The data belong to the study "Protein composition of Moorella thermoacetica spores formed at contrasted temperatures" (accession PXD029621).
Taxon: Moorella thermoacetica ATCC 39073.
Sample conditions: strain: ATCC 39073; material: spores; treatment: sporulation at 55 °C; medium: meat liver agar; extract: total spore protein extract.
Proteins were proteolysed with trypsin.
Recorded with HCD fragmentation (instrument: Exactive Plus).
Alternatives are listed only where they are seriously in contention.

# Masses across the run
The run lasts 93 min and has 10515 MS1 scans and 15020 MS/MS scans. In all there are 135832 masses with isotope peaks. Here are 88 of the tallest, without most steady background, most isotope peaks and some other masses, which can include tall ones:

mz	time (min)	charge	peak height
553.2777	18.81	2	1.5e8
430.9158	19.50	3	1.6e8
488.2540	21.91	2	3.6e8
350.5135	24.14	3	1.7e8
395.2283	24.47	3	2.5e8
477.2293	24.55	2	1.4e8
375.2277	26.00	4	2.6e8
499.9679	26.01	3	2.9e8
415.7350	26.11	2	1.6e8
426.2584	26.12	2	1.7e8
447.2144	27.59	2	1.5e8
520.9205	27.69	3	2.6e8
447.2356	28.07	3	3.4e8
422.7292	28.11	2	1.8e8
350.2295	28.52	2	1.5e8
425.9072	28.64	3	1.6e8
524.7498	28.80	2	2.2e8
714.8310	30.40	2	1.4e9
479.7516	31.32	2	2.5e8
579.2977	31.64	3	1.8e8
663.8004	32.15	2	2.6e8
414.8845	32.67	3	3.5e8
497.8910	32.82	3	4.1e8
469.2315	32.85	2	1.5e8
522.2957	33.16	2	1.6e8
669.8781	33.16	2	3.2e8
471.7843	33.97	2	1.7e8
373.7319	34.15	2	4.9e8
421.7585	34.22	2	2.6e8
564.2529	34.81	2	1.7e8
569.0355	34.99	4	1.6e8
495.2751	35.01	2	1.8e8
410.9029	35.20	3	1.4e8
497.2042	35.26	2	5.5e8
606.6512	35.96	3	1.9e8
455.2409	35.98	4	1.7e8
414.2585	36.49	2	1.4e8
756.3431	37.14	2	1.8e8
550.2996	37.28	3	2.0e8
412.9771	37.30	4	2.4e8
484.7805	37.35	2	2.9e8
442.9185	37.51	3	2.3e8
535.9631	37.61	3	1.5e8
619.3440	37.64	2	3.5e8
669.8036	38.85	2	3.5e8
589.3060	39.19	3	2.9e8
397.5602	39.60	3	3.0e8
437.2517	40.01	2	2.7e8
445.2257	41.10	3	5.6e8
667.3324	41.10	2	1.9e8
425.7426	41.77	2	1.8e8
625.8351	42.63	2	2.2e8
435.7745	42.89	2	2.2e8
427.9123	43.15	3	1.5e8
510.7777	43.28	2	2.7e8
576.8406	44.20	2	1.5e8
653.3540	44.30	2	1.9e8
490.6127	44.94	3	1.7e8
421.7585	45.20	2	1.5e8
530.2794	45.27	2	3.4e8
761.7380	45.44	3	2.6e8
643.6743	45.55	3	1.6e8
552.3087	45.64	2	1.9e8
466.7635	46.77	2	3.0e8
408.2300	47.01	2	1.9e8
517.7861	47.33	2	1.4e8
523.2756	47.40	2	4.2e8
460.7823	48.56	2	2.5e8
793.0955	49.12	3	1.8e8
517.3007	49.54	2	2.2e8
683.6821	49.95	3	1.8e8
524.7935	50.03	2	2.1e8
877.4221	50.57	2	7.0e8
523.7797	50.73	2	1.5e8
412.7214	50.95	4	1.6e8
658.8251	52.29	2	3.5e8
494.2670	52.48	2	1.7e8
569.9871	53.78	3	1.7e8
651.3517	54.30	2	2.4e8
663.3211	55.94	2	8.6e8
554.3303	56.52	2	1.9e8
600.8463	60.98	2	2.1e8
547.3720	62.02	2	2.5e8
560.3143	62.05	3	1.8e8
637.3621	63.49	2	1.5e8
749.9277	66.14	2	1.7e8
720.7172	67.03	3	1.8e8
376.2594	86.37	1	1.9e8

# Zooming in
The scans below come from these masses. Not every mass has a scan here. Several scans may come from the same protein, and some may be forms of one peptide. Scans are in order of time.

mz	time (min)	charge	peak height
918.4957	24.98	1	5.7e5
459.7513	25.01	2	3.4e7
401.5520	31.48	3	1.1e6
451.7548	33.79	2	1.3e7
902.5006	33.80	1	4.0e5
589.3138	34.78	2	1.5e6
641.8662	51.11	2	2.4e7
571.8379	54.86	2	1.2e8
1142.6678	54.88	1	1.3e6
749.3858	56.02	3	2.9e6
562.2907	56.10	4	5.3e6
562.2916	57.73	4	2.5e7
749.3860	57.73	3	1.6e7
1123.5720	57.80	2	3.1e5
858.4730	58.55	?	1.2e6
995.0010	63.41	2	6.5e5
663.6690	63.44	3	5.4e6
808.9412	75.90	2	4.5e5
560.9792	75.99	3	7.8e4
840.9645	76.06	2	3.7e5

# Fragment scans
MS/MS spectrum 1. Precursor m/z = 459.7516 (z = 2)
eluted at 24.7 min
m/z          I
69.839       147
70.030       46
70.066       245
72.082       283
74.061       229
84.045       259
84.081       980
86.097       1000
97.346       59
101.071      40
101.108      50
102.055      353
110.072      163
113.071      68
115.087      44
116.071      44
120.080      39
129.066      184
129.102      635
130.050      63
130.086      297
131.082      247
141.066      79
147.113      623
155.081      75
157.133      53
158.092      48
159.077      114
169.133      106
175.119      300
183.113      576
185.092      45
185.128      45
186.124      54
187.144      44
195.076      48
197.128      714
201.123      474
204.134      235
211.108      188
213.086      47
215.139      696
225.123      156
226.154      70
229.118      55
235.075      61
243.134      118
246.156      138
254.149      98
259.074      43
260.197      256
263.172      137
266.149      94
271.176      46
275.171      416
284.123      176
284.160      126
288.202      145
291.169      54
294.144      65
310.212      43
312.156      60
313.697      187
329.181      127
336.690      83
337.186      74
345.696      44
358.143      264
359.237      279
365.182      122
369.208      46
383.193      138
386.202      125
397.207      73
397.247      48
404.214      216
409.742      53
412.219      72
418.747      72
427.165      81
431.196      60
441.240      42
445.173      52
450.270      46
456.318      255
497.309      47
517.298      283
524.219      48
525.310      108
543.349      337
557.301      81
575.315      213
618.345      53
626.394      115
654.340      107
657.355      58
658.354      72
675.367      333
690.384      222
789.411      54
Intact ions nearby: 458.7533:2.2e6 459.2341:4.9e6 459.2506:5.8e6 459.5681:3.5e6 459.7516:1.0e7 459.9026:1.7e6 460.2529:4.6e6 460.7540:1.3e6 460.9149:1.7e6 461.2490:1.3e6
ID: EVM[Oxidation]SPVIK
Chance of being right: 90%
Also possible: EIGTLEAGK at M+1 (5%)
The evidence is split between these peptides.
Identified fragments under the best match:
- 86.097: immonium L/I
- 84.081: immonium K-NH3
- 129.102: y(1)-H2O
- 147.113: y(1)
- 201.123: a(2)
- 102.055: a(1)
- 543.349: y(5)
- 130.086: y(1)-NH3
- 72.082: immonium V
- 358.143: b(3)-H2O
- 84.045: immonium E-H2O
- 260.197: y(2)
- 456.318: y(4)
- 70.066: immonium P
- 690.384: y(6)
- 211.108: b(2)-H2O
- 313.697: y(6)-CH4SO²⁺
- 263.172: y(5)-H2O²⁺
- 284.160: int SPV
- 266.149: int SPV-H2O
- 336.690: y(6)-H2O²⁺
- 337.186: y(6)-NH3²⁺
- 431.196: int VM[Oxidation]SP
- 312.156: b(3)-CH4SO
- 229.118: b(2)
- 445.173: b(4)-H2O
- 101.108: immonium K
- 397.247: int SPVI
- 345.696: y(6)²⁺
- 310.212: int PVI

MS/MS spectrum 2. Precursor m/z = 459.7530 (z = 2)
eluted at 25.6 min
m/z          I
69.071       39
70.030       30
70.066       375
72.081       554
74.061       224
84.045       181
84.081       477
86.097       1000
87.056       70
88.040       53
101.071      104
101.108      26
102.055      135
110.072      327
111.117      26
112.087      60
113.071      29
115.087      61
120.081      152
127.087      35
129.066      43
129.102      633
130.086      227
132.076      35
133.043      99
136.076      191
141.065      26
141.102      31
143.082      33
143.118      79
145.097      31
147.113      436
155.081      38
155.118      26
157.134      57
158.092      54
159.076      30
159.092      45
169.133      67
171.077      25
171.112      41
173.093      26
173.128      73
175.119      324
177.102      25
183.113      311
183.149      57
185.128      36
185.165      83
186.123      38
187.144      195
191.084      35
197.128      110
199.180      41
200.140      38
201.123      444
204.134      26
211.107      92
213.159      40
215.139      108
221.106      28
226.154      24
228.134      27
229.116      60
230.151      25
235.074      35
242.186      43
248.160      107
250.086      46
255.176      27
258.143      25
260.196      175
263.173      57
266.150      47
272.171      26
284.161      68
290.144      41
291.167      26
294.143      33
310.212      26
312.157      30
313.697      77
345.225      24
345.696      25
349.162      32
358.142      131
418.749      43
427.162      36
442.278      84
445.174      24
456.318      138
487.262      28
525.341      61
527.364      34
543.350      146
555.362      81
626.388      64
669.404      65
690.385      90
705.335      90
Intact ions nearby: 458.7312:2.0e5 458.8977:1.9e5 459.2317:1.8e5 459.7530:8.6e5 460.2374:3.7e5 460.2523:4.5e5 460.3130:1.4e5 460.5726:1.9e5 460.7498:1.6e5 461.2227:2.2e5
Same precursor as scan 1. Recurring here: scan 1's b(2), y(1), y(2), y(4), y(5), y(6) and y(6)²⁺.
ID: EVM[Oxidation]SPVIK
Chance of being right: 99%
Identified fragments:
- 86.097: immonium L/I
- 129.102: y(1)-H2O
- 72.081: immonium V
- 84.081: immonium K-NH3
- 201.123: a(2)
- 147.113: y(1)
- 70.066: immonium P
- 130.086: y(1)-NH3
- 84.045: immonium E-H2O
- 260.196: y(2)
- 543.350: y(5)
- 456.318: y(4)
- 102.055: a(1)
- 358.142: b(3)-H2O
- 211.107: b(2)-H2O
- 690.385: y(6)
- 313.697: y(6)-CH4SO²⁺
- 284.161: int SPV
- 626.388: y(6)-CH4SO
- 525.341: y(5)-H2O
- 229.116: b(2)
- 263.173: y(5)-H2O²⁺
- 266.150: int SPV-H2O
- 242.186: y(2)-H2O
- 312.157: b(3)-CH4SO
- 101.108: immonium K
- 310.212: int PVI
- 345.696: y(6)²⁺
- 445.174: b(4)-H2O

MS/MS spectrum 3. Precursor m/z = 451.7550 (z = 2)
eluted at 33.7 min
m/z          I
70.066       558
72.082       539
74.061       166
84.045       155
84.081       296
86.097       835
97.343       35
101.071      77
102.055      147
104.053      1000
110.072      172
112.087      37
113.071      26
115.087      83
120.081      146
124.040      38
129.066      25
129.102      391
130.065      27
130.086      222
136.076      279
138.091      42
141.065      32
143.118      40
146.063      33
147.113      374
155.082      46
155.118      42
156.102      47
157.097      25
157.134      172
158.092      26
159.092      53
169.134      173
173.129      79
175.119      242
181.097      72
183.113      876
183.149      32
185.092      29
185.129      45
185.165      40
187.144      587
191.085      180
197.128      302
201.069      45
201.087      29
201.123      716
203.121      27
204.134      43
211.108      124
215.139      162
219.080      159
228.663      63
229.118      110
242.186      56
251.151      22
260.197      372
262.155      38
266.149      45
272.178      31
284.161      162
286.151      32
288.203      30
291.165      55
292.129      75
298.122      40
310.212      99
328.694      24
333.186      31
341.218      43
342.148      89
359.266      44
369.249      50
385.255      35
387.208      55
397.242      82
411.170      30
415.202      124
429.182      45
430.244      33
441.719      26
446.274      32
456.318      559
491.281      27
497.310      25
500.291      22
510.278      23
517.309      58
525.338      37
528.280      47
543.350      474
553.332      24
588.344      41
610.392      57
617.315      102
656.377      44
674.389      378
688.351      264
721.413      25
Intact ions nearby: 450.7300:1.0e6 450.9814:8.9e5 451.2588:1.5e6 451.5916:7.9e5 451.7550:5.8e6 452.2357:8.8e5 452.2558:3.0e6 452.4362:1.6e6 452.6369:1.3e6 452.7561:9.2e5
Relative to scan 1, this peptide measures about 15.99 Da lighter. Shared peaks include that scan's b(2), y(1), y(2), y(4) and y(5). Moved by the same mass: that scan's y(6) to 674.389.
ID: EVMSPVIK
Chance of being right: 99%
Identified fragments:
- 104.053: immonium M
- 86.097: immonium L/I
- 201.123: a(2)
- 456.318: y(4)
- 70.066: immonium P
- 72.082: immonium V
- 543.350: y(5)
- 129.102: y(1)-H2O
- 674.389: y(6)
- 147.113: y(1)
- 260.197: y(2)
- 197.128: int PV
- 84.081: immonium K-NH3
- 130.086: y(1)-NH3
- 191.085: int MS-CO
- 169.134: int PV-CO
- 284.161: int SPV
- 219.080: int MS
- 84.045: immonium E-H2O
- 102.055: a(1)
- 211.108: b(2)-H2O
- 415.202: int VMSP
- 229.118: b(2)
- 310.212: int PVI
- 342.148: b(3)-H2O
- 397.242: int SPVI
- 228.663: y(4)²⁺
- 242.186: y(2)-H2O
- 266.149: int SPV-H2O
- 201.069: int MS-H2O
- 429.182: b(4)-H2O
- 656.377: y(6)-H2O
- 359.266: y(3)
- 525.338: y(5)-H2O
- 272.178: y(5)²⁺
- 185.092: int SP
- 157.097: int SP-CO
- 328.694: y(6)-H2O²⁺

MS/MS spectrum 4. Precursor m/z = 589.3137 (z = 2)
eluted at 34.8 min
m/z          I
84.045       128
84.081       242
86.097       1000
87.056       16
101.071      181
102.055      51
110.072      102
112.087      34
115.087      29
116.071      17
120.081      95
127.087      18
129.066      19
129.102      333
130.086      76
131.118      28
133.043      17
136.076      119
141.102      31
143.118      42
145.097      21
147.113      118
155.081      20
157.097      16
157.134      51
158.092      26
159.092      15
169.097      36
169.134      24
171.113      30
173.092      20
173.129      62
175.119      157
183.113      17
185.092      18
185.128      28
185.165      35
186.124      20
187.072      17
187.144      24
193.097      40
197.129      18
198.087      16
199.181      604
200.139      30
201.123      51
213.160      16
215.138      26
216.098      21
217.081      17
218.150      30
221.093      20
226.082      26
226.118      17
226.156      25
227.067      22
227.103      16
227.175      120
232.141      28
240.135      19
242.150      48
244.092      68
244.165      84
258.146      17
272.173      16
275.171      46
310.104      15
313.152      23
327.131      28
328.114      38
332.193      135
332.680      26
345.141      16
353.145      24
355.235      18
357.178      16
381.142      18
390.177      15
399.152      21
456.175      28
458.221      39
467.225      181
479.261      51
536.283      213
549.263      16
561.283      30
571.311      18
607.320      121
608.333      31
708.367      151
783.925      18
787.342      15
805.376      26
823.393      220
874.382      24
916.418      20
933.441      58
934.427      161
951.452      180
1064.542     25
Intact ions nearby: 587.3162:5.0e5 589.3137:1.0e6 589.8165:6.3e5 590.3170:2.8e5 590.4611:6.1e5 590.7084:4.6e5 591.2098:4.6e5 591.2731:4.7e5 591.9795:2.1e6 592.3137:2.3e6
ID: LIQDTAGFGGAK
Chance of being right: 99%
Identified fragments:
- 86.097: immonium L/I
- 199.181: a(2)
- 129.102: y(1)-H2O
- 84.081: immonium K-NH3
- 823.393: y(9)
- 536.283: y(6)
- 467.225: y(10)-H2O²⁺
- 101.071: immonium Q
- 951.452: y(10)
- 934.427: y(10)-NH3
- 708.367: y(8)
- 332.193: y(4)
- 84.045: immonium Q-NH3
- 607.320: y(7)
- 227.175: b(2)
- 147.113: y(1)
- 120.081: immonium F
- 130.086: y(1)-NH3
- 244.092: int QD
- 933.441: y(10)-H2O
- 479.261: y(5)
- 201.123: y(2)-NH3
- 242.150: int IQ
- 275.171: y(3)
- 458.221: int IQDT
- 200.139: y(2)-H2O
- 218.150: y(2)
- 327.131: int QDT-H2O
- 1064.542: y(11)
- 216.098: int QD-CO
- 145.097: int TA-CO
- 173.092: int TA
- 155.081: int TA-H2O
- 129.066: int AG
- 355.235: b(3)
- 571.311: b(5)
- 217.081: int DT
- 258.146: y(3)-NH3
- 345.141: int QDT
- 357.178: int IQD

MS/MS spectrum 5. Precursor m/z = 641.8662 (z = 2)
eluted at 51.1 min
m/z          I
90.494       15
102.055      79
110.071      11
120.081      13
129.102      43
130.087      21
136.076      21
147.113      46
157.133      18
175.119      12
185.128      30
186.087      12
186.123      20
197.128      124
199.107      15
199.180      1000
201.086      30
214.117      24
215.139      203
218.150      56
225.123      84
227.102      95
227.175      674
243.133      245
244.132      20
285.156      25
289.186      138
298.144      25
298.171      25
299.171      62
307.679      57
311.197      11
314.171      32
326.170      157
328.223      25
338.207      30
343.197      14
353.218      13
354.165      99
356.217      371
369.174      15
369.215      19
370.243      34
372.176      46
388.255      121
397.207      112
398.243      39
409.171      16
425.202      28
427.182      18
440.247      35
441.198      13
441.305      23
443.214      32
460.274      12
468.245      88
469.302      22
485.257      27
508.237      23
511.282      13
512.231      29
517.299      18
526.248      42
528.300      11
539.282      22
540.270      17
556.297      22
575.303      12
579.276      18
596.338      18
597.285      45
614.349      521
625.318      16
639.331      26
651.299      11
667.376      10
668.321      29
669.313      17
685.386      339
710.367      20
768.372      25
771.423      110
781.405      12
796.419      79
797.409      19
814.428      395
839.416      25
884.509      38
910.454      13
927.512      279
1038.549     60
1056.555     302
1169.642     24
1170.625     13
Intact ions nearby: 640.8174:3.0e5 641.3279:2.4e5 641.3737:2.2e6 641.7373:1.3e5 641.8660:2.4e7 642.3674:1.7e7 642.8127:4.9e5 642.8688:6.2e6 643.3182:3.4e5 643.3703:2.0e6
ID: LLEIEAPEVAAK
Chance of being right: 99%
Identified fragments:
- 199.180: a(2)
- 227.175: b(2)
- 614.349: y(6)
- 814.428: y(8)
- 356.217: b(3)
- 685.386: y(7)
- 1056.555: y(10)
- 927.512: y(9)
- 243.133: int LE
- 215.139: int LE-CO
- 326.170: int PEV
- 289.186: y(3)
- 388.255: y(4)
- 397.207: int APEV
- 354.165: int EIE-H2O
- 227.102: int PE
- 468.245: int PEVAA
- 225.123: int LE-H2O
- 796.419: y(8)-H2O
- 102.055: immonium E
- 1038.549: y(10)-H2O
- 307.679: y(6)²⁺
- 218.150: y(2)
- 147.113: y(1)
- 372.176: int EIE
- 129.102: y(1)-H2O
- 370.243: y(4)-H2O
- 443.214: int EIEA
- 314.171: int IEA
- 201.086: int EA
- 338.207: b(3)-H2O
- 485.257: int LEIE
- 328.223: a(3)
- 1169.642: y(11)
- 441.305: a(4)
- 469.302: b(4)
- 130.087: y(1)-NH3
- 797.409: y(8)-NH3
- 596.338: y(6)-H2O
- 517.299: y(5)
- 427.182: int EAPE
- 199.107: int PE-CO
- 343.197: y(7)²⁺
- 667.376: y(7)-H2O

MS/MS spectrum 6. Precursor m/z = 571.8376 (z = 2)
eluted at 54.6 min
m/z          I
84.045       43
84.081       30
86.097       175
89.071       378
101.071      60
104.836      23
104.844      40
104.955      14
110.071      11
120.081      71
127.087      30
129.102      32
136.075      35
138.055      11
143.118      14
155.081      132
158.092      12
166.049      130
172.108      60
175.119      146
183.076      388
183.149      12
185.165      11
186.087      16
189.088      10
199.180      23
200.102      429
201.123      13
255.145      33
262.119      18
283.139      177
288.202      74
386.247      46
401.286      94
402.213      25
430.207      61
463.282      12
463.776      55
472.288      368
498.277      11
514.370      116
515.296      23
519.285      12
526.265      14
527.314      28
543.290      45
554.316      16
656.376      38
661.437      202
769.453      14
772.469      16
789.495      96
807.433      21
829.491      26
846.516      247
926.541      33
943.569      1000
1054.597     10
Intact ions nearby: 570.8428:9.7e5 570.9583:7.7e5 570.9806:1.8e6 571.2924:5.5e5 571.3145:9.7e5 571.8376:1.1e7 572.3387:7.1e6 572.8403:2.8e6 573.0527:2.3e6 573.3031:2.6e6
ID: AQPGQFIILR
Chance of being right: 99%
Identified fragments:
- 943.569: y(8)
- 200.102: b(2)
- 183.076: b(2)-NH3
- 472.288: y(8)²⁺
- 846.516: y(7)
- 661.437: y(5)
- 283.139: int QPG
- 86.097: immonium L/I
- 175.119: y(1)
- 155.081: int PG
- 514.370: y(4)
- 789.495: y(6)
- 401.286: y(3)
- 288.202: y(2)
- 120.081: immonium F
- 430.207: int PGQF
- 101.071: immonium Q
- 172.108: a(2)
- 463.776: y(8)-NH3²⁺
- 543.290: int PGQFI
- 84.045: immonium Q-NH3
- 656.376: int PGQFII
- 926.541: y(8)-NH3
- 127.087: int PG-CO
- 829.491: y(7)-NH3
- 186.087: int GQ
- 772.469: y(6)-NH3
- 158.092: y(1)-NH3
- 1054.597: y(9)-NH3

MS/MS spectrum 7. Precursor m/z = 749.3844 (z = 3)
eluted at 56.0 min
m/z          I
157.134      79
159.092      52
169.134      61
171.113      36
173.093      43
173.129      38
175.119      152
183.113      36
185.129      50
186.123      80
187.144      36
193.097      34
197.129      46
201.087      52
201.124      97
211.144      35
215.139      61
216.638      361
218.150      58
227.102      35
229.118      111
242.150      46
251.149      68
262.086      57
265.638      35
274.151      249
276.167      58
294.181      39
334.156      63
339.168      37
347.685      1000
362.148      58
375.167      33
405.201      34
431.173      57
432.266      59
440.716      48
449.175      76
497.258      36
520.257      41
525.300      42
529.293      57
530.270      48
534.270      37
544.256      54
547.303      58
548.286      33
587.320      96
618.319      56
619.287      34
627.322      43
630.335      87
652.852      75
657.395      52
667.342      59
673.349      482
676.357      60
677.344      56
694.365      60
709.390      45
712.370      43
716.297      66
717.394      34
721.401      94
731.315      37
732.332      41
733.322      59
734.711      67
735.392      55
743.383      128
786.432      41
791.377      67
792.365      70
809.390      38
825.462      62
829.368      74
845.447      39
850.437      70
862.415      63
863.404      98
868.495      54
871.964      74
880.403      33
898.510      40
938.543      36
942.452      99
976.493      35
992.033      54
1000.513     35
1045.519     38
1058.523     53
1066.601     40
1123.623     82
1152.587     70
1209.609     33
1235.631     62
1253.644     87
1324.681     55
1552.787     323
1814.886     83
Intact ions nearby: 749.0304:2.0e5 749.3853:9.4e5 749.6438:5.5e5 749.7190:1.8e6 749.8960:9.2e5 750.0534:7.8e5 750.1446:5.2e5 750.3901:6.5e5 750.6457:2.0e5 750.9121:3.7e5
ID: LDEEGERIPLTIADFDRTR
Chance of being right: 99%
Identified fragments:
- 347.685: y(5)²⁺
- 673.349: y(17)³⁺
- 216.638: y(3)²⁺
- 1552.787: b(14)
- 274.151: y(4)²⁺
- 175.119: y(1)
- 743.383: precursor-H2O³⁺
- 229.118: b(2)
- 942.452: b(8)
- 863.404: y(7)-NH3
- 201.124: a(2)
- 1253.644: b(11)
- 630.335: y(16)³⁺
- 1814.886: b(16)
- 157.134: int IA-CO
- 652.852: y(11)²⁺
- 829.368: b(7)
- 871.964: y(15)-NH3²⁺
- 850.437: b(15)²⁺
- 792.365: y(6)-NH3
- 1152.587: b(10)
- 791.377: y(6)-H2O
- 862.415: y(7)-H2O
- 1235.631: b(11)-H2O
- 215.139: int LT
- 676.357: y(5)-H2O
- 694.365: y(5)
- 432.266: y(3)
- 276.167: y(2)
- 618.319: b(11)-H2O²⁺
- 1058.523: y(18)-NH3²⁺
- 185.129: int IA
- 530.270: y(4)-NH3
- 440.716: y(7)²⁺
- 197.129: int LT-H2O
- 709.390: y(12)²⁺
- 627.322: b(11)²⁺
- 520.257: b(9)²⁺
- 809.390: y(6)
- 339.168: y(5)-NH3²⁺
- 497.258: y(8)²⁺
- 187.144: int LT-CO
- 211.144: int IP
- 1000.513: y(17)-H2O²⁺
- 265.638: y(4)-NH3²⁺
- 976.493: y(8)-NH3
- 405.201: y(6)²⁺

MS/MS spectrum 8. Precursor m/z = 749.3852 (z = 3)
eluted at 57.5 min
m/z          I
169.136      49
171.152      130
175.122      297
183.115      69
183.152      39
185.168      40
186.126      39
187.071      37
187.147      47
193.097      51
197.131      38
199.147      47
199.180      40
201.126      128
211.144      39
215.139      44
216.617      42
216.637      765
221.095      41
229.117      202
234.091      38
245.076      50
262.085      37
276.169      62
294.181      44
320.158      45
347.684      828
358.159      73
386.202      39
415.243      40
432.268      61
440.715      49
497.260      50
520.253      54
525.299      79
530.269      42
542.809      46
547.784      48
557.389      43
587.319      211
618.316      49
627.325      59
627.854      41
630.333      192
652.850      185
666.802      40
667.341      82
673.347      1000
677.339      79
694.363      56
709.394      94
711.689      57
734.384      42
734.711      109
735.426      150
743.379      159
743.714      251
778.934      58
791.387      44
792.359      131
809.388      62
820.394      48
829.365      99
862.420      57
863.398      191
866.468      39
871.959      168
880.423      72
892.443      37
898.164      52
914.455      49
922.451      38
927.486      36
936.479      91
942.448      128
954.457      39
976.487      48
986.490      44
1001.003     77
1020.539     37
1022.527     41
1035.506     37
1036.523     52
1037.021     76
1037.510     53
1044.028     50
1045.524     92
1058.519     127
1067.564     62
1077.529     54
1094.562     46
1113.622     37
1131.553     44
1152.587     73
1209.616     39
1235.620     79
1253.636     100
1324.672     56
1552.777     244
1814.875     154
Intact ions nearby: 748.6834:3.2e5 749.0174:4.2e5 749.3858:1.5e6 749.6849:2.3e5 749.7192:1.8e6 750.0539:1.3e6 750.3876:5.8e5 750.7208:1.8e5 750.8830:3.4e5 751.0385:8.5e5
The same precursor as scan 7, but 2 min later. The peaks in common include scan 7's y(5)²⁺, y(6), y(7)²⁺, y(8)²⁺, y(11)²⁺, y(12)²⁺, y(16)³⁺ and y(17)³⁺.
ID: LDEEGERIPLTIADFDRTR
Chance of being right: 99%
Identified fragments:
- 673.347: y(17)³⁺
- 347.684: y(5)²⁺
- 216.637: y(3)²⁺
- 175.122: y(1)
- 743.714: precursor-NH3³⁺
- 1552.777: b(14)
- 229.117: b(2)
- 630.333: y(16)³⁺
- 863.398: y(7)-NH3
- 652.850: y(11)²⁺
- 871.959: y(15)-NH3²⁺
- 743.379: precursor-H2O³⁺
- 1814.875: b(16)
- 792.359: y(6)-NH3
- 942.448: b(8)
- 201.126: a(2)
- 1058.519: y(18)-NH3²⁺
- 1253.636: b(11)
- 829.365: b(7)
- 709.394: y(12)²⁺
- 936.479: y(16)-NH3²⁺
- 1235.620: b(11)-H2O
- 677.339: y(5)-NH3
- 1001.003: y(17)-NH3²⁺
- 1037.021: b(18)²⁺ iso1
- 1152.587: b(10)
- 358.159: b(3)
- 880.423: y(7)
- 276.169: y(2)
- 809.388: y(6)
- 432.268: y(3)
- 627.325: b(11)²⁺
- 778.934: y(13)-NH3²⁺
- 862.420: y(7)-H2O
- 711.689: y(18)³⁺
- 694.363: y(5)
- 1077.529: y(9)-NH3
- 520.253: b(9)²⁺
- 1036.523: b(18)²⁺
- 497.260: y(8)²⁺
- 245.076: int DE
- 618.316: b(11)-H2O²⁺
- 914.455: a(8)
- 440.715: y(7)²⁺
- 976.487: y(8)-NH3
- 547.784: y(9)²⁺
- 1094.562: y(9)
- 215.139: int LT
- 791.387: y(6)-H2O
- 530.269: y(4)-NH3
- 415.243: y(3)-NH3
- 211.144: int IP
- 187.071: int EG

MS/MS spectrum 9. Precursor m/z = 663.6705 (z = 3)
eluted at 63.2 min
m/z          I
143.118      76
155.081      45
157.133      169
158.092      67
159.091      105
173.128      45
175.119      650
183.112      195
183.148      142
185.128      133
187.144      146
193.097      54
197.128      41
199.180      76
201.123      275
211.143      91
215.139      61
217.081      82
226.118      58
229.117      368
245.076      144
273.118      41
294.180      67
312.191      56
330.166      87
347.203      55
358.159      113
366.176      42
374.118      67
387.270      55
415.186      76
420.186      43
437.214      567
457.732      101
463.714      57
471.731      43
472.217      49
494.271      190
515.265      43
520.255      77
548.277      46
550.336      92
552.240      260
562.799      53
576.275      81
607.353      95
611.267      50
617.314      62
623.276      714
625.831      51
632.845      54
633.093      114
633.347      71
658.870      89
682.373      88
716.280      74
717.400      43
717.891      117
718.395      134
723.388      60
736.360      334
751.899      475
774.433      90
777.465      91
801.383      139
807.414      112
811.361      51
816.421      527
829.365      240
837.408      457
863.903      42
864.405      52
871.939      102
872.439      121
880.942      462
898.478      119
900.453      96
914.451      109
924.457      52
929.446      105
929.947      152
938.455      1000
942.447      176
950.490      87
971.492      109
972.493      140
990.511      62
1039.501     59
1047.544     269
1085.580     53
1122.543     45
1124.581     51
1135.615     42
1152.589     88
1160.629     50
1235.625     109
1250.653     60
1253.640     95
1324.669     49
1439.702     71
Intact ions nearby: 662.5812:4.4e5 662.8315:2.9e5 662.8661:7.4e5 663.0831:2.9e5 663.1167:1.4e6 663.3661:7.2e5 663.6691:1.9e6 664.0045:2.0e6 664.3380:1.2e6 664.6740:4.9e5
Relative to scan 7, the neutral mass is about 257.14 Da lighter. The peaks in common include scan 7's b(2), b(7), b(8), b(9)²⁺, b(10), b(11) and y(1). Moved by the same mass: scan 7's y(5) to 437.214 (y(3) here), y(6) to 552.240 (y(4) here).
ID: LDEEGERIPLTIADFDR
Chance of being right: 99%
Identified fragments:
- 938.455: y(16)²⁺
- 623.276: y(5)
- 175.119: y(1)
- 437.214: y(3)
- 816.421: y(14)²⁺
- 751.899: y(13)²⁺
- 880.942: y(15)²⁺
- 837.408: y(7)
- 229.117: b(2)
- 736.360: y(6)
- 201.123: a(2)
- 1047.544: y(9)
- 552.240: y(4)
- 829.365: b(7)
- 942.447: b(8)
- 157.133: int IA-CO
- 929.947: y(16)-NH3²⁺
- 187.144: int LT-CO
- 245.076: int DE
- 183.148: int IP-CO
- 185.128: int IA
- 872.439: y(15)-H2O²⁺ iso1
- 358.159: b(3)
- 807.414: y(14)-H2O²⁺
- 1235.625: b(11)-H2O
- 914.451: a(8)
- 929.446: y(16)-H2O²⁺
- 871.939: y(15)-H2O²⁺
- 1253.640: b(11)
- 211.143: int IP
- 658.870: y(11)²⁺
- 1152.589: b(10)
- 950.490: y(8)
- 330.166: a(3)
- 217.081: int DE-CO
- 520.255: b(9)²⁺
- 415.186: b(7)²⁺
- 294.180: int PLT-H2O
- 158.092: y(1)-NH3
- 374.118: int DEE
- 215.139: int LT
- 723.388: y(12)²⁺
- 1039.501: b(9)
- 312.191: int PLT
- 811.361: b(7)-H2O
- 1160.629: y(10)
- 472.217: int EGER
- 420.186: y(3)-NH3
- 471.731: b(8)²⁺
- 515.265: y(9)-H2O²⁺
- 273.118: y(2)-NH3
- 197.128: int LT-H2O

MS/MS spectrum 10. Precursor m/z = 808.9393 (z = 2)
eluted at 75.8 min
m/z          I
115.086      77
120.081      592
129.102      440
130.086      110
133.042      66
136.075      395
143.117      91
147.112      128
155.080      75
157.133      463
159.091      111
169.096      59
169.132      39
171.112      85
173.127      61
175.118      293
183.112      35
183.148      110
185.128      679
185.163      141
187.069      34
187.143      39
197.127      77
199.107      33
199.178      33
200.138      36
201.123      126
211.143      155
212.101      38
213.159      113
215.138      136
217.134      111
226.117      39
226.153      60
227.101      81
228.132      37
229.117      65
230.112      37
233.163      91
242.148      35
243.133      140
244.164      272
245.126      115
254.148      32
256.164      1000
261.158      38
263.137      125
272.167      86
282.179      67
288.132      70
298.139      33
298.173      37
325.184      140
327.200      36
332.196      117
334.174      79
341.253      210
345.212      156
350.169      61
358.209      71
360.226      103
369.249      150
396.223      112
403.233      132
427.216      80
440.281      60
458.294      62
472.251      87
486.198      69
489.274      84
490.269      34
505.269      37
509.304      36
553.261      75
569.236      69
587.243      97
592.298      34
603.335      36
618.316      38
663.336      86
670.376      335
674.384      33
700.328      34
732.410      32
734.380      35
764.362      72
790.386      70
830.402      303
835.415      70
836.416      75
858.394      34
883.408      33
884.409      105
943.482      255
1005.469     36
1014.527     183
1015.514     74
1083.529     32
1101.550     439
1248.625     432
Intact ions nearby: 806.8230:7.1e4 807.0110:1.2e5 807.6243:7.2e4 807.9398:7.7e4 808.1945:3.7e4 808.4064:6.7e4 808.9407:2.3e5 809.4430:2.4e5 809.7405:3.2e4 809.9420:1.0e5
ID: ALAIFSAIC[Carbamidomethyl]PDLTPK
Chance of being right: 99%
Identified fragments:
- 256.164: b(3)
- 185.128: b(2)
- 120.081: immonium F
- 157.133: a(2)
- 129.102: y(1)-H2O
- 1101.550: y(10)
- 1248.625: y(11)
- 670.376: y(6)
- 830.402: y(7)
- 244.164: y(2)
- 943.482: y(8)
- 341.253: a(4)
- 1014.527: y(9)
- 345.212: y(3)
- 369.249: b(4)
- 215.138: int LT
- 147.112: y(1)
- 201.123: int DL-CO
- 332.196: int AIF
- 130.086: y(1)-NH3
- 233.163: int IF-CO
- 472.251: y(8)²⁺
- 171.112: int TP-CO
- 427.216: int PDLT
- 197.127: int LT-H2O
- 486.198: int IC[Carbamidomethyl]PD
- 133.042: immonium C(cam)
- 229.117: int DL
- 458.294: y(4)
- 226.153: y(2)-H2O
- 440.281: y(4)-H2O
- 187.143: int LT-CO
- 261.158: int IF
- 327.200: y(3)-H2O
- 674.384: b(7)
- 199.107: int TP
- 1083.529: y(10)-H2O

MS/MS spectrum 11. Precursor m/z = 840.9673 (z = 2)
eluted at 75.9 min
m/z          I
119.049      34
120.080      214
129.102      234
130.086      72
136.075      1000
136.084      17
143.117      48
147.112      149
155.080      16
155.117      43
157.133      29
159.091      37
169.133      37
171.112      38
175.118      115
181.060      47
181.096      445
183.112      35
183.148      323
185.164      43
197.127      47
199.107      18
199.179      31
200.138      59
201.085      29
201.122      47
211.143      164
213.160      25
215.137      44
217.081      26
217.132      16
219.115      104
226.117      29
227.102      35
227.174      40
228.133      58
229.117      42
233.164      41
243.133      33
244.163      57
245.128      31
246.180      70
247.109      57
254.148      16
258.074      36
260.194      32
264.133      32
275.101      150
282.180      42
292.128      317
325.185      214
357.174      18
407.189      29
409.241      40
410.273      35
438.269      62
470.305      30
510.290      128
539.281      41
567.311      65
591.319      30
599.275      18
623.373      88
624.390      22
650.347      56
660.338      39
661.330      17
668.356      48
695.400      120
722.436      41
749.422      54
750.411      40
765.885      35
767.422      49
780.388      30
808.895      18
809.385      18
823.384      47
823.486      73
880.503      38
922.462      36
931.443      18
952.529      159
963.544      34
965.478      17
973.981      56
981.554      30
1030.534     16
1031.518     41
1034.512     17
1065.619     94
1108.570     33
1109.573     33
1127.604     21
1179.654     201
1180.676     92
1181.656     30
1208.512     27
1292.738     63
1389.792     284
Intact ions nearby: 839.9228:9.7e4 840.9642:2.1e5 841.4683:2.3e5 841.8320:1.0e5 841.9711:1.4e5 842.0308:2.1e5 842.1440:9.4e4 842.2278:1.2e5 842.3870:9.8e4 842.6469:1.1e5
ID: YQPLNLETVITYVK
Chance of being right: 99%
Identified fragments:
- 136.075: immonium Y
- 183.148: int PL-CO
- 292.128: b(2)
- 1389.792: y(12)
- 129.102: y(1)-H2O
- 325.185: int PLN
- 1179.654: y(10)
- 211.143: int PL
- 952.529: y(8)
- 275.101: b(2)-NH3
- 147.112: y(1)
- 510.290: y(4)
- 695.400: y(12)²⁺
- 1065.619: y(9)
- 623.373: y(5)
- 823.486: y(7)
- 130.086: y(1)-NH3
- 246.180: y(2)
- 567.311: int PLNLE
- 1292.738: y(11)
- 438.269: int PLNL
- 200.138: int LN-CO
- 228.133: int LN
- 668.356: int PLNLET
- 201.122: int TV
- 197.127: int IT-H2O
- 215.137: int IT
- 185.164: int VI-CO
- 722.436: y(6)
- 409.241: y(3)
- 183.112: int TV-H2O
- 243.133: int LE
- 264.133: a(2)
- 226.117: int QP
- 213.160: int VI
- 357.174: int NLE
- 599.275: b(5)-NH3

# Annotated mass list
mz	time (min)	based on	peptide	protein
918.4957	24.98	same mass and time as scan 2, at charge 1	EVM[Oxidation]SPVIK	Sulfide dehydrogenase (Flavoprotein) subunit SudB (Q2RIB2)
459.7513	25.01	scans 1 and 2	EVM[Oxidation]SPVIK	Sulfide dehydrogenase (Flavoprotein) subunit SudB (Q2RIB2)
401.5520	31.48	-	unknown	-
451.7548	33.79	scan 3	EVMSPVIK	Sulfide dehydrogenase (Flavoprotein) subunit SudB (Q2RIB2)
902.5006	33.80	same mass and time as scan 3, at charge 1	EVMSPVIK	Sulfide dehydrogenase (Flavoprotein) subunit SudB (Q2RIB2)
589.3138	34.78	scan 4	LIQDTAGFGGAK	mtnK
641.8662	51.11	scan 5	LLEIEAPEVAAK	Sulfide dehydrogenase (Flavoprotein) subunit SudB (Q2RIB2)
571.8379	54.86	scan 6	AQPGQFIILR	Sulfide dehydrogenase (Flavoprotein) subunit SudB (Q2RIB2)
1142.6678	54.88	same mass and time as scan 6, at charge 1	AQPGQFIILR	Sulfide dehydrogenase (Flavoprotein) subunit SudB (Q2RIB2)
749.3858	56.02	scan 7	LDEEGERIPLTIADFDRTR	Sulfide dehydrogenase (Flavoprotein) subunit SudB (Q2RIB2)
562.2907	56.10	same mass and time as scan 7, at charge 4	LDEEGERIPLTIADFDRTR	Sulfide dehydrogenase (Flavoprotein) subunit SudB (Q2RIB2)
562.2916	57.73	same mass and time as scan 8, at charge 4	LDEEGERIPLTIADFDRTR	Sulfide dehydrogenase (Flavoprotein) subunit SudB (Q2RIB2)
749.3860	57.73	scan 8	LDEEGERIPLTIADFDRTR	Sulfide dehydrogenase (Flavoprotein) subunit SudB (Q2RIB2)
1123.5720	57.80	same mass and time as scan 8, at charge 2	LDEEGERIPLTIADFDRTR	Sulfide dehydrogenase (Flavoprotein) subunit SudB (Q2RIB2)
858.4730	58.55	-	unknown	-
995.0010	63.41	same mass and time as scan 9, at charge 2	LDEEGERIPLTIADFDR	Sulfide dehydrogenase (Flavoprotein) subunit SudB (Q2RIB2)
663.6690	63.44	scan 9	LDEEGERIPLTIADFDR	Sulfide dehydrogenase (Flavoprotein) subunit SudB (Q2RIB2)
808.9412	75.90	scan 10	ALAIFSAIC[Carbamidomethyl]PDLTPK	mtnK
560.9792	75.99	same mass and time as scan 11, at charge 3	YQPLNLETVITYVK	mtnK
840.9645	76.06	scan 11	YQPLNLETVITYVK	mtnK

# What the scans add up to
- Scans 1, 2, 3, 5, 6, 7, 8 and 9: 5 peptides of Sulfide dehydrogenase (Flavoprotein) subunit SudB (Moth_1518, Q2RIB2). These scans cover residues 8-56 of its 279 residues.
- Scans 4, 10 and 11: 3 peptides of S-methyl-5-thioribose kinase (mtnK, A0A1J5JLA0, Neomoorella thermoacetica). These scans cover residues 18-31, 101-115 and 348-359 of its 421 residues.